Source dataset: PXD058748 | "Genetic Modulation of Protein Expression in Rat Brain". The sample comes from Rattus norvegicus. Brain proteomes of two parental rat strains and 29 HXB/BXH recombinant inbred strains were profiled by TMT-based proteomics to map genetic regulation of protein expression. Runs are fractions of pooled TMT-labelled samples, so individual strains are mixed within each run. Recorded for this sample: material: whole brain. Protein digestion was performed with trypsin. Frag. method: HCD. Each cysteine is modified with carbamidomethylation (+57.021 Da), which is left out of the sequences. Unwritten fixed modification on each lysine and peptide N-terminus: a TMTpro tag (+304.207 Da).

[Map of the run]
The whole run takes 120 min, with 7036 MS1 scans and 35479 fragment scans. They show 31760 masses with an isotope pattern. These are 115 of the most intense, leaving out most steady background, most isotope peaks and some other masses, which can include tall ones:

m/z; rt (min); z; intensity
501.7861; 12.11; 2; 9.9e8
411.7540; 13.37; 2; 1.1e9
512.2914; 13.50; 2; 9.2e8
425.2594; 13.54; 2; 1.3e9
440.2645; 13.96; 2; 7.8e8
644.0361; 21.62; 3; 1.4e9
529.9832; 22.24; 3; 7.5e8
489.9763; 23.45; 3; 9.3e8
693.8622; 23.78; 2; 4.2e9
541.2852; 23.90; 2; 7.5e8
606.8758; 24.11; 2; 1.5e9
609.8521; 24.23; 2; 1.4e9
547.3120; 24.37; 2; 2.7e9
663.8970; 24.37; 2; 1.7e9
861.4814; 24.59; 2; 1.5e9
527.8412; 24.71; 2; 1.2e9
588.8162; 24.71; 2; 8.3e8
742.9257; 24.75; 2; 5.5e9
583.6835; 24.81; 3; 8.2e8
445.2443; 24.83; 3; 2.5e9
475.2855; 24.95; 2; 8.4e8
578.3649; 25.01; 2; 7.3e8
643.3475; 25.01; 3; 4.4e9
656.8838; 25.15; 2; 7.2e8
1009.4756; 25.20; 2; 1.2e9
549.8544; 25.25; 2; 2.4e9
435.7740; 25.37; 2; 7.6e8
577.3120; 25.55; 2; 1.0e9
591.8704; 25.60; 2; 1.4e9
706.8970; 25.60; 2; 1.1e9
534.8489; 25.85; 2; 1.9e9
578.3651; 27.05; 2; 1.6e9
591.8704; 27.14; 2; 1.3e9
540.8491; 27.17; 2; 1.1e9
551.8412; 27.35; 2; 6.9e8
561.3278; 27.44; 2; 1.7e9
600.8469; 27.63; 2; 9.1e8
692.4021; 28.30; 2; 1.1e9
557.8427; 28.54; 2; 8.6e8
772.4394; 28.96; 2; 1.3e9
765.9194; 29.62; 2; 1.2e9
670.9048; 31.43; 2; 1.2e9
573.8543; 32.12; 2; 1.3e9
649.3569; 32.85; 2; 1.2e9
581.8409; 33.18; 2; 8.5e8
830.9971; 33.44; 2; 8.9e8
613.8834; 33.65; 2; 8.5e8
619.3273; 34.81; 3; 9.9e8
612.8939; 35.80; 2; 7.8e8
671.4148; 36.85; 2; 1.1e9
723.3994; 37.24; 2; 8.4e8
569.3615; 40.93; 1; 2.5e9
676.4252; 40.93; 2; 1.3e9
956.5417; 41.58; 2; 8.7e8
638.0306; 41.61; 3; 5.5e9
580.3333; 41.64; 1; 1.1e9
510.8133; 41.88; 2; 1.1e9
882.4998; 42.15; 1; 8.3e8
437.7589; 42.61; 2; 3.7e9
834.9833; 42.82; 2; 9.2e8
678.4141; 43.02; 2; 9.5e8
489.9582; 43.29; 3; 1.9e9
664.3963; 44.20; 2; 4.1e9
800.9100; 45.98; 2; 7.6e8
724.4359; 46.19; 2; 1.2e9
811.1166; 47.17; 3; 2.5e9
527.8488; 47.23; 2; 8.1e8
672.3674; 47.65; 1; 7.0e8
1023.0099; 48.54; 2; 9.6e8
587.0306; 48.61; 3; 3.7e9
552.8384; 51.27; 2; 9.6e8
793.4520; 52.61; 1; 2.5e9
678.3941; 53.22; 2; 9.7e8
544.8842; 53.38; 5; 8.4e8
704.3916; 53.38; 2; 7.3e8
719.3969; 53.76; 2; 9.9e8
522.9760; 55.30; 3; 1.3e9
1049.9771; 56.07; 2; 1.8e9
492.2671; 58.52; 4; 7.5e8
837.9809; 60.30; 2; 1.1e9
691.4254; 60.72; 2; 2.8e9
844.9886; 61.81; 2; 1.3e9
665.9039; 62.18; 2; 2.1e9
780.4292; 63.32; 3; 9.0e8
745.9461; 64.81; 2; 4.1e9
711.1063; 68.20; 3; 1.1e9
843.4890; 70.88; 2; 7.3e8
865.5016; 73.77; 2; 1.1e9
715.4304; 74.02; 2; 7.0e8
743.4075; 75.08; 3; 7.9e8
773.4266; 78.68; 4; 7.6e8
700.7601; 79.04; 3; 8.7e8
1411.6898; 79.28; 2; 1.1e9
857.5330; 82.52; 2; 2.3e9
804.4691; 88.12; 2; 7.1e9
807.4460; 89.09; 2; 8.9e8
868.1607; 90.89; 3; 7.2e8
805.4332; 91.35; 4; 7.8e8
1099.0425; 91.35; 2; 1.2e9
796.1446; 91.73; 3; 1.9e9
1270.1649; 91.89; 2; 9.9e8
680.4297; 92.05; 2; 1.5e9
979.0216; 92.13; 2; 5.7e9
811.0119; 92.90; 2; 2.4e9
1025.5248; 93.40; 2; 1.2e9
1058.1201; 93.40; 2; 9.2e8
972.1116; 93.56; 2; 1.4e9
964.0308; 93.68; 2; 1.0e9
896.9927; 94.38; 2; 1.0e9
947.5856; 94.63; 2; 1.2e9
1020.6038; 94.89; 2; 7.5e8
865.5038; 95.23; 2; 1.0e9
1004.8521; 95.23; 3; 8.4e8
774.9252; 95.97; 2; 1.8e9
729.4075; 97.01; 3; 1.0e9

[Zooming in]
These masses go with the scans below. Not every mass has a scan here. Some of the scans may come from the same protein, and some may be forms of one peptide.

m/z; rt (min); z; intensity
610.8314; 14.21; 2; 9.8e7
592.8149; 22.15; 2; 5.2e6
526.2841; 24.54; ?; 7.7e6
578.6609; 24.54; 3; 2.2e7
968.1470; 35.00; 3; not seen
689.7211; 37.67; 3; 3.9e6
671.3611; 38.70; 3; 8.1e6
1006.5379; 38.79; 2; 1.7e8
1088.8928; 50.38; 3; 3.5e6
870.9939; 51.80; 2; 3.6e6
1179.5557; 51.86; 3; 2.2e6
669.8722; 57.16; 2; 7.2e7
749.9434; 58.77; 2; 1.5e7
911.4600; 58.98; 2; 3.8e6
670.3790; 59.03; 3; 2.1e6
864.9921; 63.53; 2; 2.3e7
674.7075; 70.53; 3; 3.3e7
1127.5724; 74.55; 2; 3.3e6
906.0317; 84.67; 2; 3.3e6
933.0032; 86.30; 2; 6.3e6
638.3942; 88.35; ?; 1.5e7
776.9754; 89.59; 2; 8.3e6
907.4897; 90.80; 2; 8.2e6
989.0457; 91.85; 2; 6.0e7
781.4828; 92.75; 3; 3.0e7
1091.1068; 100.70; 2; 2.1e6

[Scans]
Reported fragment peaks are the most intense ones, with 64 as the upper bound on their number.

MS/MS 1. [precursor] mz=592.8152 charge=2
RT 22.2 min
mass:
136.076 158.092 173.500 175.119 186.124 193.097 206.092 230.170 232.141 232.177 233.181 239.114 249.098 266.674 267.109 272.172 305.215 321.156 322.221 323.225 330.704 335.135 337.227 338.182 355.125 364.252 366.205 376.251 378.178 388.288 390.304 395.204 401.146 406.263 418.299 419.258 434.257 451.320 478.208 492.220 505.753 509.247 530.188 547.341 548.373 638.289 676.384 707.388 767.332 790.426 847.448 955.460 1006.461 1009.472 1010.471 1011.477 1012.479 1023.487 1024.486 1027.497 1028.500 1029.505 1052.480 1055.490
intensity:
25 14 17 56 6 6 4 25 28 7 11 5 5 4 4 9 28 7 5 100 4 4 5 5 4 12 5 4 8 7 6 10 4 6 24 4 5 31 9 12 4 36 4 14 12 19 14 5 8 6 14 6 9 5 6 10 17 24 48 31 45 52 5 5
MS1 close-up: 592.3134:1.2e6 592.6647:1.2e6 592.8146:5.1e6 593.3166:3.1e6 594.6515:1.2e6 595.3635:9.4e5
Sequence: LEENGYR
Posterior probability: 0.99
From: Oxysterol-binding protein (Osbp, D4A9D8)
Identified fragments:
175.119	y1
509.247	y4
305.215	whole tag
136.076	Y immonium
418.299	b1
638.289	y5
158.092	y1-NH3
847.448	b5
547.341	b2
676.384	b3
492.220	y4-NH3
395.204	y3
378.178	y3-NH3
767.332	y6
321.156	y2-NH3
790.426	b4
390.304	a1
338.182	y2
335.135	int(NGY)

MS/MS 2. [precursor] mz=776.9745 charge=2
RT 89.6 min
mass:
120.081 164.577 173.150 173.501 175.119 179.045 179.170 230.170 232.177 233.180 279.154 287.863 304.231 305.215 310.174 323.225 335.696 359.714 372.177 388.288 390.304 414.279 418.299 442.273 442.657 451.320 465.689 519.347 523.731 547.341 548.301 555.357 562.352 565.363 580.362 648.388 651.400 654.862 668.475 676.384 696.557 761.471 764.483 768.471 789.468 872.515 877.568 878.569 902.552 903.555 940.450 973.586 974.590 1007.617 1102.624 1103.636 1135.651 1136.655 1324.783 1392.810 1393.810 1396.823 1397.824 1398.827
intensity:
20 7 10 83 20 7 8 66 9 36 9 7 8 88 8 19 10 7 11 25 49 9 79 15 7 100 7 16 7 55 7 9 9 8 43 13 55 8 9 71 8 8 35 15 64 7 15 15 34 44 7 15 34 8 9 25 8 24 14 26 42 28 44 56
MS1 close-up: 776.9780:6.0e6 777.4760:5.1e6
Sequence: IEELLAEK
Posterior probability: 0.99
From: NEDD8-activating enzyme E1 catalytic subunit (Uba3, Q99MI7)
Identified fragments:
451.320	y1
305.215	whole tag
418.299	b1
676.384	b3
789.468	b4
547.341	b2
651.400	y3
390.304	a1
580.362	y2
764.483	y4
902.552	b5
519.347	a2
878.569	y5 isotope
973.586	b6
877.568	y5
648.388	a3
372.177	int(EEL)
562.352	y2-H2O
1102.624	b7
1135.651	y7
761.471	a4

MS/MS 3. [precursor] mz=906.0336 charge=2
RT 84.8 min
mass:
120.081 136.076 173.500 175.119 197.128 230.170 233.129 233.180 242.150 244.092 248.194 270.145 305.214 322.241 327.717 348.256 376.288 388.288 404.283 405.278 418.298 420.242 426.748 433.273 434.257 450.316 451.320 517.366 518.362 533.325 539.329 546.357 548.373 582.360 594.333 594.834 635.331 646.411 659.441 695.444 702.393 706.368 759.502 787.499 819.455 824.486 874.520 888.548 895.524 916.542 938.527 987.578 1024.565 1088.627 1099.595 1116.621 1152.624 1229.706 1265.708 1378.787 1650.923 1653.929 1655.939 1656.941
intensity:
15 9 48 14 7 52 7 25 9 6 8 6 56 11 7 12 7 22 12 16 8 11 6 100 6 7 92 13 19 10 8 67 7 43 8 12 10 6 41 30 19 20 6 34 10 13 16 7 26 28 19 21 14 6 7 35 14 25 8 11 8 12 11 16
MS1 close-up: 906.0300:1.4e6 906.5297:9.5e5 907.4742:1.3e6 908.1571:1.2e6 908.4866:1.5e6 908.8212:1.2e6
Sequence: QLLQEAEIMK
Posterior probability: 0.99
From: Melanoma inhibitory activity protein 2 (Mia2, A0A8I5ZSK4)
Identified fragments:
433.273	b1
451.320	y1
546.357	b2
305.214	whole tag
582.360	y2
659.441	b3
1116.621	b7
787.499	b4
695.444	y3
916.542	b5
895.524	y5
1229.706	b8
987.578	b6
518.362	a2
405.278	a1
1152.624	y7
1024.565	y6
824.486	y4
1378.787	y9
242.150	int(LQ)
1265.708	y8
1099.595	b7-NH3
888.548	a5
1088.627	a7
759.502	a4

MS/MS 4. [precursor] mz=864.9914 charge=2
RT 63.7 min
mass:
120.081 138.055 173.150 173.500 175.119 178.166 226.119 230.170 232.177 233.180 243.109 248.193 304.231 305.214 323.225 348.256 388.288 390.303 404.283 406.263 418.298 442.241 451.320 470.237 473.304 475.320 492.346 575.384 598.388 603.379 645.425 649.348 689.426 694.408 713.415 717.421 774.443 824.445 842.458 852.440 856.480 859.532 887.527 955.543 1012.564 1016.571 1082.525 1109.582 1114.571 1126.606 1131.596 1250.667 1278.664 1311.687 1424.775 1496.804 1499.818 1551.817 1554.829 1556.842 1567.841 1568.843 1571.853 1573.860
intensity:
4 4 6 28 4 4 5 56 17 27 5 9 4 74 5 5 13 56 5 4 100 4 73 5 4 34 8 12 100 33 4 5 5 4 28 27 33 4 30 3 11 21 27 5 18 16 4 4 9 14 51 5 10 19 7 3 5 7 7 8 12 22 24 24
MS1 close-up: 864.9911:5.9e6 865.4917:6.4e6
Sequence: LGQNGIEDFK
Posterior probability: 0.99
From: Serine/threonine-protein kinase MRCK alpha (Cdc42bpa, O54874) (or a close relative)
Identified fragments:
598.388	y2
418.298	b1
305.214	whole tag
451.320	y1
390.303	a1
1131.596	b8
475.320	b2
774.443	b5
603.379	b3
842.458	y4
713.415	y3
717.421	b4
887.527	b6
859.532	a6
1311.687	y9
1012.564	y6
1016.571	b7
1126.606	y7
575.384	a3
856.480	prec-NH3++
1278.664	b9
1114.571	b8-NH3
1250.667	a9
955.543	y5
243.109	int(QN)
689.426	a4
1109.582	y7-NH3
824.445	y4-H2O
120.081	F immonium

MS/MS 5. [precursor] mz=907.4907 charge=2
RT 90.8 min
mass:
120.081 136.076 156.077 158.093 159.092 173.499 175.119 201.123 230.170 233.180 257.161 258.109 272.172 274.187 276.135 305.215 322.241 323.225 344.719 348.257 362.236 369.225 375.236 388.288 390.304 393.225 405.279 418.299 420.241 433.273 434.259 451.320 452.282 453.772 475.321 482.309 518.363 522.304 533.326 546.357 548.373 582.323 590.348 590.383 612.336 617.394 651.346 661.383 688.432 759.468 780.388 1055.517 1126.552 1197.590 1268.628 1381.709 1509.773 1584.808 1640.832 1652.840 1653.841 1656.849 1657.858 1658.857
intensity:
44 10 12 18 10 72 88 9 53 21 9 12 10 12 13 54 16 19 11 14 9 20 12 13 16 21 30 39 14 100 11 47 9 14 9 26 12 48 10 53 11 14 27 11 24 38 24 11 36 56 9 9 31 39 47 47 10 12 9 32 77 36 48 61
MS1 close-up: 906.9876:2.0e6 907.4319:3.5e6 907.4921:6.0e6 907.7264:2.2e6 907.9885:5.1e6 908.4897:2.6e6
Sequence: QLAAAFQEEFTVR
Posterior probability: 0.99
From: FMR1 autosomal homolog 2 (Fxr2, A0A8J8YNR6)
Identified fragments:
433.273	b1
175.119	y1
759.468	b5
305.215	whole tag
546.357	b2
522.304	y4
1268.628	y11
1381.709	y12
120.081	F immonium
1197.590	y10
617.394	b3
688.432	b4
1126.552	y9
405.279	a1
651.346	y5
158.093	y1-NH3
276.135	int(FQ)
274.187	y2
375.236	y3
258.109	int(QE)
518.363	a2
1055.517	y8
780.388	y6
201.123	int(TV)
257.161	y2-NH3

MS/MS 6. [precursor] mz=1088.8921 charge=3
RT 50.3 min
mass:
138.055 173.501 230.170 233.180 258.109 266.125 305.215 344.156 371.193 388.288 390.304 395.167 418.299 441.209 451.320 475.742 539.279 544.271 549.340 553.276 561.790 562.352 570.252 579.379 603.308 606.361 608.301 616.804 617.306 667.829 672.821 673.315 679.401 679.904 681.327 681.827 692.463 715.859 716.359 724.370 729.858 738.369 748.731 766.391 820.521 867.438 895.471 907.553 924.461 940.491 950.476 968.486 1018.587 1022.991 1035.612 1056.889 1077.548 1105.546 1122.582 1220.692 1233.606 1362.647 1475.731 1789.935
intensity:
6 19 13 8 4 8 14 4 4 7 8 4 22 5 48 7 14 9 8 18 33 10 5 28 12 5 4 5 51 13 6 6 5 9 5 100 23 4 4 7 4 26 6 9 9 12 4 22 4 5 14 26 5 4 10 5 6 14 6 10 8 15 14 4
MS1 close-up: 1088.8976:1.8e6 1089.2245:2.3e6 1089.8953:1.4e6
Sequence: LMGCTTHQELPTGGQEGQQSQLQK
Posterior probability: 0.99
From: Synaptosomal-associated protein 47 (Snap47, Q6P6S0)
Identified fragments:
681.827	b9++
617.306	b8++
451.320	y1
579.379	y2
738.369	b10++
968.486	b6
692.463	y3
907.553	y5
418.299	b1
553.276	b7++
1362.647	b9
305.215	whole tag
950.476	b6-H2O
1105.546	b7
1475.731	b10
867.438	b5
1035.612	y6
1220.692	y8
562.352	y2-NH3
766.391	b4
544.271	b7-H2O++
820.521	y4
266.125	int(HQ)
549.340	b2
1233.606	b8
390.304	a1
1077.548	a7
673.315	b9-NH3++
672.821	b9-H2O++
441.209	int(PTGGQ)
940.491	a6
606.361	b3
1018.587	y6-NH3
570.252	int(PTGGQE)
895.471	y14++
395.167	int(HQE)
1789.935	y14
729.858	b10-NH3++
258.109	int(QE)
1022.991	b16++
608.301	b8-H2O++
371.193	int(QEL)
344.156	int(QQS)

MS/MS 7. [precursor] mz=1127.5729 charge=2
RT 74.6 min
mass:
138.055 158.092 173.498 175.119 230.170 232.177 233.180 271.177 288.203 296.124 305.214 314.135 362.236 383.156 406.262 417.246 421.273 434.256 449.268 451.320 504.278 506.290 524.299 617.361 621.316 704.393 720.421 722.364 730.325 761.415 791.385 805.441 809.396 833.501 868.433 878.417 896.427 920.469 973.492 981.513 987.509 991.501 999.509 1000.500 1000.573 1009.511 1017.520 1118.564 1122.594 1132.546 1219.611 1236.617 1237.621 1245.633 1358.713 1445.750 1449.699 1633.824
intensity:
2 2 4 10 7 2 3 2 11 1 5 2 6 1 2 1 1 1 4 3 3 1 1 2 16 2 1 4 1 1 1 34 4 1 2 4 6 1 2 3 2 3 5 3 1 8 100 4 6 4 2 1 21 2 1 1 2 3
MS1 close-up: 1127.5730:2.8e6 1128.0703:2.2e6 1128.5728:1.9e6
Sequence: GSGDTSSLIDPDTSLSELR
Posterior probability: 0.99
From: Leucine-rich repeat flightless-interacting protein 2 (Lrrfip2, Q4V7E8)
Identified fragments:
1017.520	y9
805.441	y7
1237.621	b10
621.316	b4
288.203	y2
175.119	y1
1009.511	b8
896.427	b7
362.236	b1
1122.594	b9
305.214	whole tag
999.509	y9-H2O
1132.546	y10
449.268	b2
722.364	b5
809.396	b6
878.417	b7-H2O
1118.564	prec-H2O++
1633.824	y15
981.513	a8
991.501	b8-H2O
1000.500	y9-NH3
504.278	y4
868.433	a7
704.393	y6
271.177	y2-NH3
1449.699	b12
617.361	y5
314.135	int(PDT)
158.092	y1-NH3
1245.633	y11
1219.611	b10-H2O
1358.713	y12
506.290	b3
417.246	y3
421.273	a2
1445.750	y13
296.124	int(PDT-H2O)
920.469	y8
791.385	b6-H2O

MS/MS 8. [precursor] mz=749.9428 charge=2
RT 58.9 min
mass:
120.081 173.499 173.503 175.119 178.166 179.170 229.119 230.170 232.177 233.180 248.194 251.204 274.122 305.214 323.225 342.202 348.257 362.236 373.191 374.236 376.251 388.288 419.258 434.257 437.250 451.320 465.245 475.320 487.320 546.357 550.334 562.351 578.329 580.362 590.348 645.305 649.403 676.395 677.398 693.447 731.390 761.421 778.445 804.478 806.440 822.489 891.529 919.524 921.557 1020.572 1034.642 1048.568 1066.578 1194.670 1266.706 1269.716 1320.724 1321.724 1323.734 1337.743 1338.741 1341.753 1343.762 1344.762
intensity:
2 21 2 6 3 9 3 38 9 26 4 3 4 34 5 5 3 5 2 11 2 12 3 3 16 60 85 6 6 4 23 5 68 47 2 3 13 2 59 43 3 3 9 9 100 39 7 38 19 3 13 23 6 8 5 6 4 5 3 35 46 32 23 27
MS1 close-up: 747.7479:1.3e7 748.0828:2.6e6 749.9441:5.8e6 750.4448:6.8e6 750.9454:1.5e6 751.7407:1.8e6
Sequence: CLVELEK
Posterior probability: 0.60
Runners-up: anything else (0.40)
Identified fragments:
806.440	b4
465.245	b1
578.329	b2
451.320	y1
677.398	b3
580.362	y2
693.447	y3
822.489	y4
919.524	b5
305.214	whole tag
1048.568	b6
550.334	a2
921.557	y5
437.250	a1
649.403	a3
1034.642	y6
804.478	y4-H2O
778.445	a4
891.529	a5
562.351	y2-H2O
342.202	int(LVE)
1020.572	a6
229.119	int(VE)

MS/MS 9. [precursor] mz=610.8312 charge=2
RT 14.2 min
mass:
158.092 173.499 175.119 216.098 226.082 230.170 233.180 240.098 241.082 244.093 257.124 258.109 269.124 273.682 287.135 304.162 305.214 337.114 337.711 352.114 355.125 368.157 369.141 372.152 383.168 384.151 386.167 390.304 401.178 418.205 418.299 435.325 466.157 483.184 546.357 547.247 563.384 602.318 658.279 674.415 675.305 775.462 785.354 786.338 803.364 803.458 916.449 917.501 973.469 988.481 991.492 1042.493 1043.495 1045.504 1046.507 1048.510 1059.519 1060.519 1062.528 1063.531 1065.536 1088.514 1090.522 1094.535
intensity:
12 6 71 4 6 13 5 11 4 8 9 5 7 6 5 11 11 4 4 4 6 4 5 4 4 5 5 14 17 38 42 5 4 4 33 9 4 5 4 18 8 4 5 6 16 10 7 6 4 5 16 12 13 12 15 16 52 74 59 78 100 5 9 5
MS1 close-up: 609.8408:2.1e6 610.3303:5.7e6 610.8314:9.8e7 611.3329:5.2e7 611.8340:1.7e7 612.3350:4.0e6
Sequence: LQQENER
Posterior probability: 0.99
From: cAMP-dependent protein kinase type II-beta regulatory subunit (Prkar2b, P12369)
Identified fragments:
175.119	y1
418.299	b1
418.205	y3
546.357	b2
674.415	b3
401.178	y3-NH3
803.364	y6
390.304	a1
158.092	y1-NH3
304.162	y2
305.214	whole tag
803.458	b4
547.247	y4
675.305	y5
917.501	b5
786.338	y6-NH3
602.318	prec-NH3++
785.354	y6-H2O
386.167	int(QQE)
287.135	y2-NH3
368.157	int(QQE-H2O)
658.279	y5-NH3
372.152	int(QEN)
775.462	a4

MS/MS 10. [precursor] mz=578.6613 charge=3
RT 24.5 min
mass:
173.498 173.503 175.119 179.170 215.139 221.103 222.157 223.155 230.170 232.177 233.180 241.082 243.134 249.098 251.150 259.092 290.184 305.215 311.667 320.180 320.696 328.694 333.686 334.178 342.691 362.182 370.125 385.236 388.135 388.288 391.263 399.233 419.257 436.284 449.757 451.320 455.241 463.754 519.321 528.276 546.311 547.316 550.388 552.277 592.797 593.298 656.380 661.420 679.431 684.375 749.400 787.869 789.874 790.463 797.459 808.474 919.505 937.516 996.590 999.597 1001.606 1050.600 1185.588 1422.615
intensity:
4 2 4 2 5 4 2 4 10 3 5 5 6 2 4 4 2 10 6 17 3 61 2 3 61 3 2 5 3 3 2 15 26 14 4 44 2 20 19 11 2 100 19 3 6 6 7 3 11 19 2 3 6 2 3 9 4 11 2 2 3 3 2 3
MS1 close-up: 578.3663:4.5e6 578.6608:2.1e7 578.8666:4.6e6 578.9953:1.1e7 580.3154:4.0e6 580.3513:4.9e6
Sequence: NQHLEEEVK
Posterior probability: 0.99
From: Serine/threonine-protein kinase MRCK alpha (Cdc42bpa, O54874)
Identified fragments:
547.316	b2
342.691	b3++
451.320	y1
419.257	b1
463.754	b5++
684.375	b3
550.388	y2
519.321	a2
399.233	b4++
937.516	y5
528.276	b6++
679.431	y3
305.215	whole tag
808.474	y4
656.380	a3
593.298	b7++ isotope
243.134	int(LE)
592.797	b7++
241.082	int(EE-H2O)
215.139	int(LE-CO)
251.150	int(HL)
259.092	int(EE)
919.505	y5-H2O
223.155	int(HL-CO)
334.178	b3-NH3++
797.459	b4
1050.600	y6
661.420	y3-H2O
388.135	int(EEE)
790.463	y4-H2O
370.125	int(EEE-H2O)
333.686	b3-H2O++
391.263	a1
455.241	b5-NH3++

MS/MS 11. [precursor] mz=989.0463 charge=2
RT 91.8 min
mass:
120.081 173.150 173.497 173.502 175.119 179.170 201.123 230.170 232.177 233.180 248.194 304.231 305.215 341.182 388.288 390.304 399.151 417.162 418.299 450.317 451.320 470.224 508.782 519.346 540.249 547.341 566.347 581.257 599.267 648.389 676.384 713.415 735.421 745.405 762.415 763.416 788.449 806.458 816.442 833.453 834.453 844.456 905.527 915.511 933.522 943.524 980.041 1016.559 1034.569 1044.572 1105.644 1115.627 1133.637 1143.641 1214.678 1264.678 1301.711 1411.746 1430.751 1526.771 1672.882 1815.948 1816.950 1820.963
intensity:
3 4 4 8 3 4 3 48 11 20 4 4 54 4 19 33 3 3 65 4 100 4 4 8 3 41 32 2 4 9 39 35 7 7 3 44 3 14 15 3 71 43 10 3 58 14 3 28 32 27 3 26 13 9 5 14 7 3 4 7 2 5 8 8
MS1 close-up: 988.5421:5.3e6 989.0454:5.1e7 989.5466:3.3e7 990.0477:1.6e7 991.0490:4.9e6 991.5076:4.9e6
Sequence: LEESAVTVMFDK
Posterior probability: 0.99
From: Methionine adenosyltransferase 2 subunit beta (Mat2b, Q5U2R0)
Identified fragments:
451.320	y1
834.453	b5
418.299	b1
933.522	b6
305.215	whole tag
763.416	b4
844.456	y4
547.341	b2
676.384	b3
713.415	y3
390.304	a1
1034.569	b7
566.347	y2
1016.559	b7-H2O
1044.572	y6
1115.627	b8-H2O
816.442	b5-H2O
806.458	a5
943.524	y5
1264.678	b9
1133.637	b8
905.527	a6
1143.641	y7
648.389	a3
519.346	a2
1526.771	b11
1301.711	y9
735.421	a4
745.405	b4-H2O
1214.678	y8
1430.751	y10
1105.644	a8
980.041	prec-H2O++
201.123	int(VT)
1411.746	b10
417.162	int(EESA)
915.511	b6-H2O
120.081	F immonium

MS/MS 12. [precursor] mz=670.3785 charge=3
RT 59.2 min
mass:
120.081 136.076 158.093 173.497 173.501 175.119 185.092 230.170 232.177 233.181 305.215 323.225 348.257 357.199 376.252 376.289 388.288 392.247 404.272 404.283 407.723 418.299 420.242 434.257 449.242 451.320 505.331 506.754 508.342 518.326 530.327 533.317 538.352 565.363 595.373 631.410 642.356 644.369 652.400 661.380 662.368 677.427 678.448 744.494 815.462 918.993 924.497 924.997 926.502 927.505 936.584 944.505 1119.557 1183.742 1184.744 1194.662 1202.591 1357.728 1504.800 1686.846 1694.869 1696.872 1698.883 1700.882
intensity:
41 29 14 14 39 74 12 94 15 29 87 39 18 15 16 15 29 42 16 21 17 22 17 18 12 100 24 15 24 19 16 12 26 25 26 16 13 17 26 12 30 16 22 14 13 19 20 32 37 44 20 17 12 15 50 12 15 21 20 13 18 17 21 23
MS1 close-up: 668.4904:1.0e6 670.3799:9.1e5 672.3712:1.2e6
Sequence: SIFYEEEISKR
Posterior probability: 0.99
From: Serine/threonine-protein kinase MRCK alpha (Cdc42bpa, O54874)
Identified fragments:
305.215	whole tag
175.119	y1
392.247	b1
120.081	F immonium
926.502	b5-H2O
136.076	Y immonium
652.400	b3
505.331	b2
1357.728	y8
1504.800	y9
936.584	y5
944.505	b5
404.272	y4++
677.427	y3-NH3
1202.591	b7
158.093	y1-NH3
815.462	b4
1194.662	y7
533.317	y6++

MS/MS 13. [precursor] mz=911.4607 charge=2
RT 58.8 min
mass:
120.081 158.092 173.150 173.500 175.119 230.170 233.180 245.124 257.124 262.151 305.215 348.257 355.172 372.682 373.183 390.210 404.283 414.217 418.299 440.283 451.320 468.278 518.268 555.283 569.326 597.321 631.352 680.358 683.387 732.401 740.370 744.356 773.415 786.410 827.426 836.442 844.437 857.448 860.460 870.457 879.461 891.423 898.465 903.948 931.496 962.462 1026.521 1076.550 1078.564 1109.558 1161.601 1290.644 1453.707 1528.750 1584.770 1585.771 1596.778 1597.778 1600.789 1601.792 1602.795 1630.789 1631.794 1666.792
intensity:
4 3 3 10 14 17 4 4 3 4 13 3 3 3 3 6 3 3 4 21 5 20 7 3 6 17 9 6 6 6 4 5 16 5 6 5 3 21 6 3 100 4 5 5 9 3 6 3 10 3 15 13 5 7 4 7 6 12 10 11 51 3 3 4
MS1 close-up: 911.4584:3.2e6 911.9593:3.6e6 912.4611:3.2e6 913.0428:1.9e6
Sequence: YEM(+15.99)FAQTLQQSR
Posterior probability: 0.99
From: Transitional endoplasmic reticulum ATPase (Vcp, P46462)
Identified fragments:
879.461	prec-CH4SO++
440.283	a1
468.278	b1
597.321	b2
1161.601	y10-CH4SO
175.119	y1
305.215	whole tag
1290.644	y11-CH4SO
1078.564	y9
931.496	y8
631.352	y5
518.268	y4
1026.521	b6-CH4SO
827.426	b4-CH4SO
569.326	a2
390.210	y3
680.358	b3-CH4SO
732.401	y6
860.460	y7
898.465	b5-CH4SO
744.356	b3
245.124	y2-NH3
262.151	y2
891.423	b4
120.081	F immonium
373.183	y3-NH3
158.092	y1-NH3
1631.794	b11-NH3 isotope
962.462	b5
1630.789	b11-NH3

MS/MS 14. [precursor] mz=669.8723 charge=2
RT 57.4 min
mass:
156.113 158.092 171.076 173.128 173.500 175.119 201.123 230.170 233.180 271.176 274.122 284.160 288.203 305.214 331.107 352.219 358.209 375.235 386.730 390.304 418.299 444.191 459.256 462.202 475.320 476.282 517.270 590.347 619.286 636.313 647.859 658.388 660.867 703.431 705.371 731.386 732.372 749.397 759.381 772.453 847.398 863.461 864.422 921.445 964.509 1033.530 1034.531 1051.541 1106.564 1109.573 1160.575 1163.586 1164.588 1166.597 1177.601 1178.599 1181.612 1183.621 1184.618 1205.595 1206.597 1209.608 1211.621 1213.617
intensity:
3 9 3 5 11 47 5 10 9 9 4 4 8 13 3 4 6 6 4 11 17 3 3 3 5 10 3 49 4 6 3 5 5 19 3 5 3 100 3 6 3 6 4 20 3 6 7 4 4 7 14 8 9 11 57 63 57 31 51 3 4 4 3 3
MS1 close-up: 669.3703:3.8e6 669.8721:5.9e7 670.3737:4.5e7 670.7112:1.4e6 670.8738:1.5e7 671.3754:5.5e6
Sequence: LGDICTSLR
Posterior probability: 0.99
From: Synaptotagmin-2 (Syt2, P29101)
Identified fragments:
749.397	y6
590.347	b3
175.119	y1
921.445	y8
703.431	b4
418.299	b1
305.214	whole tag
390.304	a1
476.282	y4
158.092	y1-NH3
271.176	y2-NH3
288.203	y2
1034.531	b7-H2O isotope
358.209	y3-NH3
375.235	y3
863.461	b5
636.313	y5
1033.530	b7-H2O
201.123	int(SL)
731.386	y6-H2O
173.128	int(SL-CO)
475.320	b2
660.867	prec-H2O++
1051.541	b7
619.286	y5-NH3
274.122	int(IC)
864.422	y7
459.256	y4-NH3
964.509	b6
462.202	int(ICTS)
732.372	y6-NH3
847.398	y7-NH3

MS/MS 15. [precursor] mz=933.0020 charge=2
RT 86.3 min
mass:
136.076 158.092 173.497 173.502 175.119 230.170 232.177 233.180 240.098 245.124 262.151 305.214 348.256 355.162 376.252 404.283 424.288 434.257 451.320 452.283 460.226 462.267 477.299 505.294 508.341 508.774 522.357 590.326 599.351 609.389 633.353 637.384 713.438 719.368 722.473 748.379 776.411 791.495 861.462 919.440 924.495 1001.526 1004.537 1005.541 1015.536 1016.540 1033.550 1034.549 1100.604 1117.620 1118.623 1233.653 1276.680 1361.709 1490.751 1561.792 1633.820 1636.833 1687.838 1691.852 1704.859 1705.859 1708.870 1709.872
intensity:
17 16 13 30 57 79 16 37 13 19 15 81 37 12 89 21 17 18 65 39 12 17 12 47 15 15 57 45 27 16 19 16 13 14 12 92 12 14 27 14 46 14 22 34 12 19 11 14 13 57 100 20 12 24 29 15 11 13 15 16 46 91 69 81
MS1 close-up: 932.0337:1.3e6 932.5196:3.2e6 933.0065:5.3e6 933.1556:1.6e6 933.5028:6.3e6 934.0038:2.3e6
Sequence: AEQDIATLEQSISR
Posterior probability: 0.99
From: Leucine-rich repeat flightless-interacting protein 2 (Lrrfip2, Q4V7E8)
Identified fragments:
748.379	b4
376.252	b1
305.214	whole tag
1117.620	y10
175.119	y1
505.294	b2
924.495	prec-NH3++
590.326	y5
348.256	a1
861.462	b5
1004.537	y9
245.124	y2-NH3
633.353	b3
462.267	y4
158.092	y1-NH3
262.151	y2
719.368	y6
1034.549	b7 isotope
1100.604	y10-NH3
477.299	a2
1015.536	b7-H2O
1033.550	b7

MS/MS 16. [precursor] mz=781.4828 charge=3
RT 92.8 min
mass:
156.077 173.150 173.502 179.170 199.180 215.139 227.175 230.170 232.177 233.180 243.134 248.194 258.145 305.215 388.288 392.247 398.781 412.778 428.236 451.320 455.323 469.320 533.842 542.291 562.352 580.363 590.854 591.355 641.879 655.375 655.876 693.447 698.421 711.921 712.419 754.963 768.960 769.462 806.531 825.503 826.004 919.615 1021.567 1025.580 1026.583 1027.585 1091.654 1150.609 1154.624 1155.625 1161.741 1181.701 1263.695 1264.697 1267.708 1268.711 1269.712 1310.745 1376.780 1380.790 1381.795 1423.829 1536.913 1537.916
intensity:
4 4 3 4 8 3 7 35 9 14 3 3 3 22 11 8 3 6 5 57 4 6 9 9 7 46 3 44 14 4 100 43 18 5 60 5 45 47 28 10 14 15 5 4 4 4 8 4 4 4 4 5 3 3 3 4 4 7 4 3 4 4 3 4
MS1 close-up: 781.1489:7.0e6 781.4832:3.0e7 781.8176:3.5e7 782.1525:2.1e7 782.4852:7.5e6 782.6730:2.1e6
Sequence: SKLEDEILLLEK
Posterior probability: 0.99
From: Melanoma inhibitory activity protein 2 (Mia2, A0A8I5ZSK4)
Identified fragments:
655.876	b6++
712.419	b7++
451.320	y1
769.462	b8++ isotope
580.363	y2
768.960	b8++
591.355	b5++
693.447	y3
806.531	y4
305.215	whole tag
919.615	y5
826.004	b9++ isotope
825.503	b9++
533.842	b4++
199.180	int(IL-CO)
392.247	b1
227.175	int(IL)
562.352	y2-H2O
1310.745	b6
469.320	b3++
412.778	b2++
1181.701	b5
1161.741	y7
1423.829	b7
1537.916	b8 isotope
1536.913	b8
243.134	int(LE)
215.139	int(LE-CO)

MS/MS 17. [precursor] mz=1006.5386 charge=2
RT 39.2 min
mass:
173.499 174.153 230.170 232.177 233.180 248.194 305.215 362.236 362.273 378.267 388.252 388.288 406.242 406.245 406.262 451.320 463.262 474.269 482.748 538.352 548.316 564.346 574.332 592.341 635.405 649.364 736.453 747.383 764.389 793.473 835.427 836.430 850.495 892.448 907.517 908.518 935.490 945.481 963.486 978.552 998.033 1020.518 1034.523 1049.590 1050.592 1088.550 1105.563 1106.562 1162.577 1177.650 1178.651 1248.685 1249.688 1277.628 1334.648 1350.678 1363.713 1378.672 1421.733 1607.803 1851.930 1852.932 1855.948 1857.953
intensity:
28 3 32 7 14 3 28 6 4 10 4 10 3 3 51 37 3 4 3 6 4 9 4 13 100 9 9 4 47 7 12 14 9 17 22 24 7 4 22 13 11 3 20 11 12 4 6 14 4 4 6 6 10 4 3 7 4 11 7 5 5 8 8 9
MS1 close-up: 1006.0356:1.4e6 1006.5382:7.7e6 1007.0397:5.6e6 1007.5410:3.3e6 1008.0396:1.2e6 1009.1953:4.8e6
Sequence: TWGDAGAAAGGGTPSK
Posterior probability: 0.99
From: cAMP-dependent protein kinase type II-beta regulatory subunit (Prkar2b, P12369)
Identified fragments:
635.405	y3
406.262	b1
764.389	b4
451.320	y1
305.215	whole tag
908.518	y7 isotope
963.486	b7
907.517	y7
1034.523	b8
892.448	b6
592.341	b2
978.552	y8
1050.592	y9 isotope
835.427	b5
998.033	prec-NH3++
1049.590	y9
378.267	a1
850.495	y6
564.346	a2
736.453	y4
649.364	b3
793.473	y5
935.490	a7
1248.685	y12
1105.563	b9
538.352	y2
1363.713	y13
945.481	b7-H2O
574.332	b2-H2O
1162.577	b10
1177.650	y11

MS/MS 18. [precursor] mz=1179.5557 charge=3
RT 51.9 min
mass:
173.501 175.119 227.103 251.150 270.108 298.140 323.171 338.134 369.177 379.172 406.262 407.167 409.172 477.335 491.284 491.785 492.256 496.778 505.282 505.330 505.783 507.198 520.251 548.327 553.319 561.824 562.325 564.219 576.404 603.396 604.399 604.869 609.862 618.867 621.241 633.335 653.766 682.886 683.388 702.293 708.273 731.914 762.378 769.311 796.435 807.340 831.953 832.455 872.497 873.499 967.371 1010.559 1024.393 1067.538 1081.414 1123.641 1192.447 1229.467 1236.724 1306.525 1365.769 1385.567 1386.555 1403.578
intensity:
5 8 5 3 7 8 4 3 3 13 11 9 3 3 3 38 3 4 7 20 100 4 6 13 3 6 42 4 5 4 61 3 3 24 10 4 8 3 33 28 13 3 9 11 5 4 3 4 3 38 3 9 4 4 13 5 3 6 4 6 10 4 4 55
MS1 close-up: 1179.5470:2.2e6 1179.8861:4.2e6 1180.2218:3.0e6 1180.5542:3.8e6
Sequence: TVVPGDHLLEPEAAGGGGGDPPQGGCVSGGGCDR
Posterior probability: 0.99
From: Potassium voltage-gated channel subfamily A member 3 (Kcna3, P15384)
Identified fragments:
505.783	b7++
604.399	b3
1403.578	y14
562.325	b8++
873.499	b6
683.388	b10++
702.293	y14++
618.867	b9++
505.330	b2
1081.414	y11
708.273	y7
406.262	b1
1365.769	b10
621.241	y6
1010.559	b7
407.167	int(PGDH)
653.766	y13++
175.119	y1
298.140	int(PEA)
270.108	int(PGD)
1306.525	y13
520.251	int(PGDHL)
796.435	b12++
227.103	int(EP)
1123.641	b8
576.404	a3
1024.393	y10
1236.724	b9
323.171	int(PPQ)
1386.555	y14-NH3
496.778	b7-H2O++
564.219	y5
633.335	int(PGDHLL)
1385.567	y14-H2O
1067.538	b20++
832.455	b13++ isotope
807.340	y8
507.198	y4
369.177	int(VPGD)
251.150	int(HL)
731.914	b11++
609.862	b9-H2O++
831.953	b13++
477.335	a2
967.371	y9
553.319	b8-H2O++
1192.447	y12-NH3

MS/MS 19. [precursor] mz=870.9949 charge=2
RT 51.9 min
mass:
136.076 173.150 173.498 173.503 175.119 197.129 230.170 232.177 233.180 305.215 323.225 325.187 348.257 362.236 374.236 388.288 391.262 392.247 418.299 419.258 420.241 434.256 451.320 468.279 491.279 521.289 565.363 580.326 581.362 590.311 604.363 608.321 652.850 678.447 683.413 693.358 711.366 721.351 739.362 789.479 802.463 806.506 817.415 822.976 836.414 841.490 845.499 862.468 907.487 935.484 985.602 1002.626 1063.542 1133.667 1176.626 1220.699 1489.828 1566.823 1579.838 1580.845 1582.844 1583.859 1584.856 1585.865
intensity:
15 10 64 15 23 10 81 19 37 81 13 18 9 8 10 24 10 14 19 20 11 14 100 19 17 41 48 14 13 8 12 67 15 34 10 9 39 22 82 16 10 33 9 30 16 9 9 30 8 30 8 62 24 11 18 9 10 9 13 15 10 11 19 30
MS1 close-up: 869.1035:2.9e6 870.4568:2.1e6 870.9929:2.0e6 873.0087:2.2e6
Sequence: SESMPVQLNK
Posterior probability: 0.99
From: TBC1 domain family member 5 (Tbc1d5, A0A0G2K712)
Identified fragments:
451.320	y1
739.362	b4
305.215	whole tag
608.321	b3
1002.626	y6
565.363	y2
521.289	b2
711.366	a4
678.447	y3
806.506	y4
935.484	b6
1063.542	b7
721.351	b4-H2O
325.187	int(PVQ)
1176.626	b8
789.479	y4-NH3
836.414	b5
580.326	a3
392.247	b1
1133.667	y7
197.129	int(PV)
1220.699	y8
590.311	b3-H2O
985.602	y6-NH3
907.487	a6

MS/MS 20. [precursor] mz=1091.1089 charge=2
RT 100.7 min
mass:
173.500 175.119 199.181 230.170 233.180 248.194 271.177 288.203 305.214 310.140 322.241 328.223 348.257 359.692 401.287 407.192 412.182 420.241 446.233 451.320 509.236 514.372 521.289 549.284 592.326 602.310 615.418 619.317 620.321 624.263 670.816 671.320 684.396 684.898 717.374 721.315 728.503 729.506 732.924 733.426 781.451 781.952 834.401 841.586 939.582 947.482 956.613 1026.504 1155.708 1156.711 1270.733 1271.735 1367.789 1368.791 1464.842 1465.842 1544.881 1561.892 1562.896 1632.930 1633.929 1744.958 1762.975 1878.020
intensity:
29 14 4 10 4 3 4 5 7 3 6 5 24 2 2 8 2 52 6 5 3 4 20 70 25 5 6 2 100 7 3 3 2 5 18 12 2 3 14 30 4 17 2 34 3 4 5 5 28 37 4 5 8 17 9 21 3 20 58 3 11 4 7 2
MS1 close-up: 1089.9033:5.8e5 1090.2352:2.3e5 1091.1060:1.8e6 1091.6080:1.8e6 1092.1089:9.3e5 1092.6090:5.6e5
Sequence: DEAPPPDAQDLITLLLR
Posterior probability: 0.99
From: non-specific serine/threonine protein kinase (Mast4, A0ABK0M1X8)
Identified fragments:
620.321	b3
549.284	b2
420.241	b1
1156.711	y10 isotope
841.586	y7
1155.708	y10
592.326	a3
1561.892	y14
521.289	a2
717.374	b4
732.924	y13++
175.119	y1
1464.842	y13
407.192	int(PPPD)
1367.789	y12
305.214	whole tag
624.263	int(PPDAQD)
615.418	y5
1271.735	y11 isotope
602.310	b3-H2O
328.223	int(LIT)
956.613	y8
1026.504	b7
288.203	y2
781.451	y14++
1270.733	y11
271.177	y2-NH3
1744.958	y16-NH3
514.372	y4
509.236	int(PPDAQ)
1544.881	y14-NH3
310.140	int(PPD)
1632.930	y15
939.582	y8-NH3
401.287	y3
728.503	y6
684.396	y12++
412.182	int(PDAQ)

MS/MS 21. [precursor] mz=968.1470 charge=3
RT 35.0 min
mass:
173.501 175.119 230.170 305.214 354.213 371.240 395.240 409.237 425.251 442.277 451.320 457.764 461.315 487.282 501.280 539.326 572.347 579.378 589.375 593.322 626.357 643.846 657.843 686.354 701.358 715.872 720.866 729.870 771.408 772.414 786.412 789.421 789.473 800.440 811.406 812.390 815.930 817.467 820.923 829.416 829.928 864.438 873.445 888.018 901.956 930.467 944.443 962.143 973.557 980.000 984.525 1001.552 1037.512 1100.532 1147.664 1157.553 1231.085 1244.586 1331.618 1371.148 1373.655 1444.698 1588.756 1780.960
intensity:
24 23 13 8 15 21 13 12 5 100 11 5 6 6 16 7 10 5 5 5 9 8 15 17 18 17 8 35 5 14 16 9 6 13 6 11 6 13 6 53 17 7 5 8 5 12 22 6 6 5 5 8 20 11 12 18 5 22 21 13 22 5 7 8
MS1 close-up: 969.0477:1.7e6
Sequence: RQPMPSPSEGSLSSGGVDQGSDAPVR
Posterior probability: 0.99
From: Serine/threonine-protein kinase MRCK alpha (Cdc42bpa, O54874)
Identified fragments:
442.277	y4
829.416	y8
729.870	b11++
175.119	y1
1244.586	y13
944.443	y9
1331.618	y14
371.240	y3
1037.512	b18++
1157.553	y12
701.358	y7
686.354	b10++
829.928	b13++
786.412	b12++
501.280	b6++
657.843	b9++
354.213	y3-NH3
817.467	b4
800.440	b4-NH3
409.237	b4++
930.467	b16++
812.390	y8-NH3
1100.532	y11
572.347	b2-NH3
305.214	whole tag
1001.552	b6
720.866	b11-H2O++
1588.756	y17
864.438	b14-H2O++
973.557	a6
789.473	a4
820.923	b13-H2O++
811.406	y8-H2O
461.315	b1
962.143	prec-H2O+++
593.322	b8++
1231.085	b22++
901.956	b15++
589.375	b2
980.000	b17++
425.251	y4-NH3
984.525	b6-NH3
457.764	b5++
873.445	b14++
1444.698	y15

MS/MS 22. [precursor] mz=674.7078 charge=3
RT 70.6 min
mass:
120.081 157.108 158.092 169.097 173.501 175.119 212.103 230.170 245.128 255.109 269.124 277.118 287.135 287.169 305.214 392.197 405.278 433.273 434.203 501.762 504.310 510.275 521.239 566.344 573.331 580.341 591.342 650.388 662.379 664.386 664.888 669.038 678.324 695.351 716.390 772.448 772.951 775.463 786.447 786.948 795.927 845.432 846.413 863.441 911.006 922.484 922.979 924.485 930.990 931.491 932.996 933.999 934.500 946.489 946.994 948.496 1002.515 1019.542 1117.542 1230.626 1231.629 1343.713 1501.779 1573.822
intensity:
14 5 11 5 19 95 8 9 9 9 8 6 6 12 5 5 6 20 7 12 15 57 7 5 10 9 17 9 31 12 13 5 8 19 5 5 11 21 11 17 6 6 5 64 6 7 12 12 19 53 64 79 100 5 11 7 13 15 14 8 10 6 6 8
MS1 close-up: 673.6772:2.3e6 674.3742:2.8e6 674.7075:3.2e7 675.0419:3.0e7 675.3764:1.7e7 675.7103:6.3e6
Sequence: QASALIDRPAPFFER
Posterior probability: 0.99
From: Band 4.1-like protein 1 (Epb41l1, Q9WTP0)
Identified fragments:
175.119	y1
863.441	y7
510.275	y8++
662.379	b4
775.463	b5
433.273	b1
695.351	y5
591.342	b3
786.948	b12++ isotope
1019.542	y8
504.310	b2
1117.542	y9-NH3
120.081	F immonium
1002.515	y8-NH3
664.888	b10++ isotope
501.762	y8-NH3++
664.386	b10++
158.092	y1-NH3
786.447	b12++
573.331	b3-H2O
1231.629	y10-NH3 isotope
580.341	b8++
245.128	int(PF)
1230.626	y10-NH3
678.324	y5-NH3
521.239	int(PFFE)
434.203	y3-NH3
287.135	y2-NH3
277.118	int(FE)
1343.713	y11-NH3
845.432	y7-H2O
405.278	a1
1501.779	y13-NH3
716.390	y12++
157.108	y1-H2O
392.197	int(PFF)
305.214	whole tag
846.413	y7-NH3
169.097	int(PA)
669.038	prec-NH3+++

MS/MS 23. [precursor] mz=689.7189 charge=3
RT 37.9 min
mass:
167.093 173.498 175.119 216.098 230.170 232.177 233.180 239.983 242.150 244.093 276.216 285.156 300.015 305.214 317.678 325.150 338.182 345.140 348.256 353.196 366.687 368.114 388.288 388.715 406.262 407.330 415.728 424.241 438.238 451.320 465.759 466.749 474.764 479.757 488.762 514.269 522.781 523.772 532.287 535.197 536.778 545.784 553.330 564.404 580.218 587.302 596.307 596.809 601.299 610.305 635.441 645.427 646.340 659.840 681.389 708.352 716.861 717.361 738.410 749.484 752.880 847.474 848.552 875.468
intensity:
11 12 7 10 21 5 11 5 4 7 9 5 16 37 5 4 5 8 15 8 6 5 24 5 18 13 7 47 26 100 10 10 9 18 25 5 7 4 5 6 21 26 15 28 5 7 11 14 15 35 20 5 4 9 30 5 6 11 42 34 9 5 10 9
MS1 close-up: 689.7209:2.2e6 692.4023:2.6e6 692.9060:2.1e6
Sequence: TFQGHTNEVNAIK
Posterior probability: 0.99
From: TBL1X/Y related 1 (Tbl1x, A0A0G2JY80)
Identified fragments:
451.320	y1
738.410	b4
305.214	whole tag
610.305	b8++
749.484	y4
681.389	b3
564.404	y2
438.238	b5++
545.784	b7++
488.762	b6++
536.778	b7-H2O++
635.441	y3
406.262	b1
479.757	b6-H2O++
553.330	b2
601.299	b8-H2O++
848.552	y5
216.098	int(TN)
875.468	b5
659.840	b9++
345.140	int(TNE)
244.093	int(NE)
716.861	b10++
847.474	a5
708.352	b10-NH3++
285.156	int(VNA)

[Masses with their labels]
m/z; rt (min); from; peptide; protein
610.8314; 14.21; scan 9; LQQENER; Prkar2b
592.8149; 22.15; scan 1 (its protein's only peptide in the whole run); LEENGYR; Osbp (rests on one peptide)
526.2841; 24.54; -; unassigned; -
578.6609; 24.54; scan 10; NQHLEEEVK; Cdc42bpa
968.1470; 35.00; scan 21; RQPMPSPSEGSLSSGGVDQGSDAPVR; Cdc42bpa
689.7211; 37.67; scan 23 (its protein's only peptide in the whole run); TFQGHTNEVNAIK; Tbl1x (rests on one peptide)
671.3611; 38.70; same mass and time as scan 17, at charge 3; TWGDAGAAAGGGTPSK; Prkar2b
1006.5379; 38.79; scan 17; TWGDAGAAAGGGTPSK; Prkar2b
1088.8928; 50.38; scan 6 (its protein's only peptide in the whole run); LMGCTTHQELPTGGQEGQQSQLQK; Snap47 (rests on one peptide)
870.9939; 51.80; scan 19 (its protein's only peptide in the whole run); SESMPVQLNK; Tbc1d5 (rests on one peptide)
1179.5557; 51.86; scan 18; TVVPGDHLLEPEAAGGGGGDPPQGGCVSGGGCDR; Kcna3
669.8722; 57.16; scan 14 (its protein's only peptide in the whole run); LGDICTSLR; Syt2 (rests on one peptide)
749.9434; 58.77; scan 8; CLVELEK (uncertain); -
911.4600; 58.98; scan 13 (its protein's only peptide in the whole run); YEM(+15.99)FAQTLQQSR; Vcp (rests on one peptide)
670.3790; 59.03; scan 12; SIFYEEEISKR; Cdc42bpa
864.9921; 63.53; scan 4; LGQNGIEDFK; Cdc42bpa (or a close relative)
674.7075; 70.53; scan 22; QASALIDRPAPFFER; Epb41l1
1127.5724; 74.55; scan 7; GSGDTSSLIDPDTSLSELR; Lrrfip2
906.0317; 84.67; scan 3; QLLQEAEIMK; Mia2
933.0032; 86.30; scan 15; AEQDIATLEQSISR; Lrrfip2
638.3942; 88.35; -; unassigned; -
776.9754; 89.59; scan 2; IEELLAEK; Uba3
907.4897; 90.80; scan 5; QLAAAFQEEFTVR; Fxr2
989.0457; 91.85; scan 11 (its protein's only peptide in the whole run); LEESAVTVMFDK; Mat2b (rests on one peptide)
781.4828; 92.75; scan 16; SKLEDEILLLEK; Mia2
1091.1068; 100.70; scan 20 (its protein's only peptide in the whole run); DEAPPPDAQDLITLLLR; Mast4 (rests on one peptide)

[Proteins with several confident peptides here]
- Scans 3 and 16: 2 peptides of Melanoma inhibitory activity protein 2 (Mia2, A0A8I5ZSK4). These scans cover residues 743-754 and 828-837 of its 1405 residues.
- Scans 4, 10, 12 and 21: 4 peptides of Serine/threonine-protein kinase MRCK alpha (Cdc42bpa, O54874). These scans cover residues 329-338, 697-707, 797-805 and 1659-1684 of its 1732 residues. 1 of the peptides could also come from a close relative.
- Scans 7 and 15: 2 peptides of Leucine-rich repeat flightless-interacting protein 2 (Lrrfip2, Q4V7E8). These scans cover residues 132-150 and 356-369 of its 437 residues.
- Scans 9 and 17: 2 peptides of cAMP-dependent protein kinase type II-beta regulatory subunit (Prkar2b, P12369). These scans cover residues 39-45 and 57-72 of its 416 residues.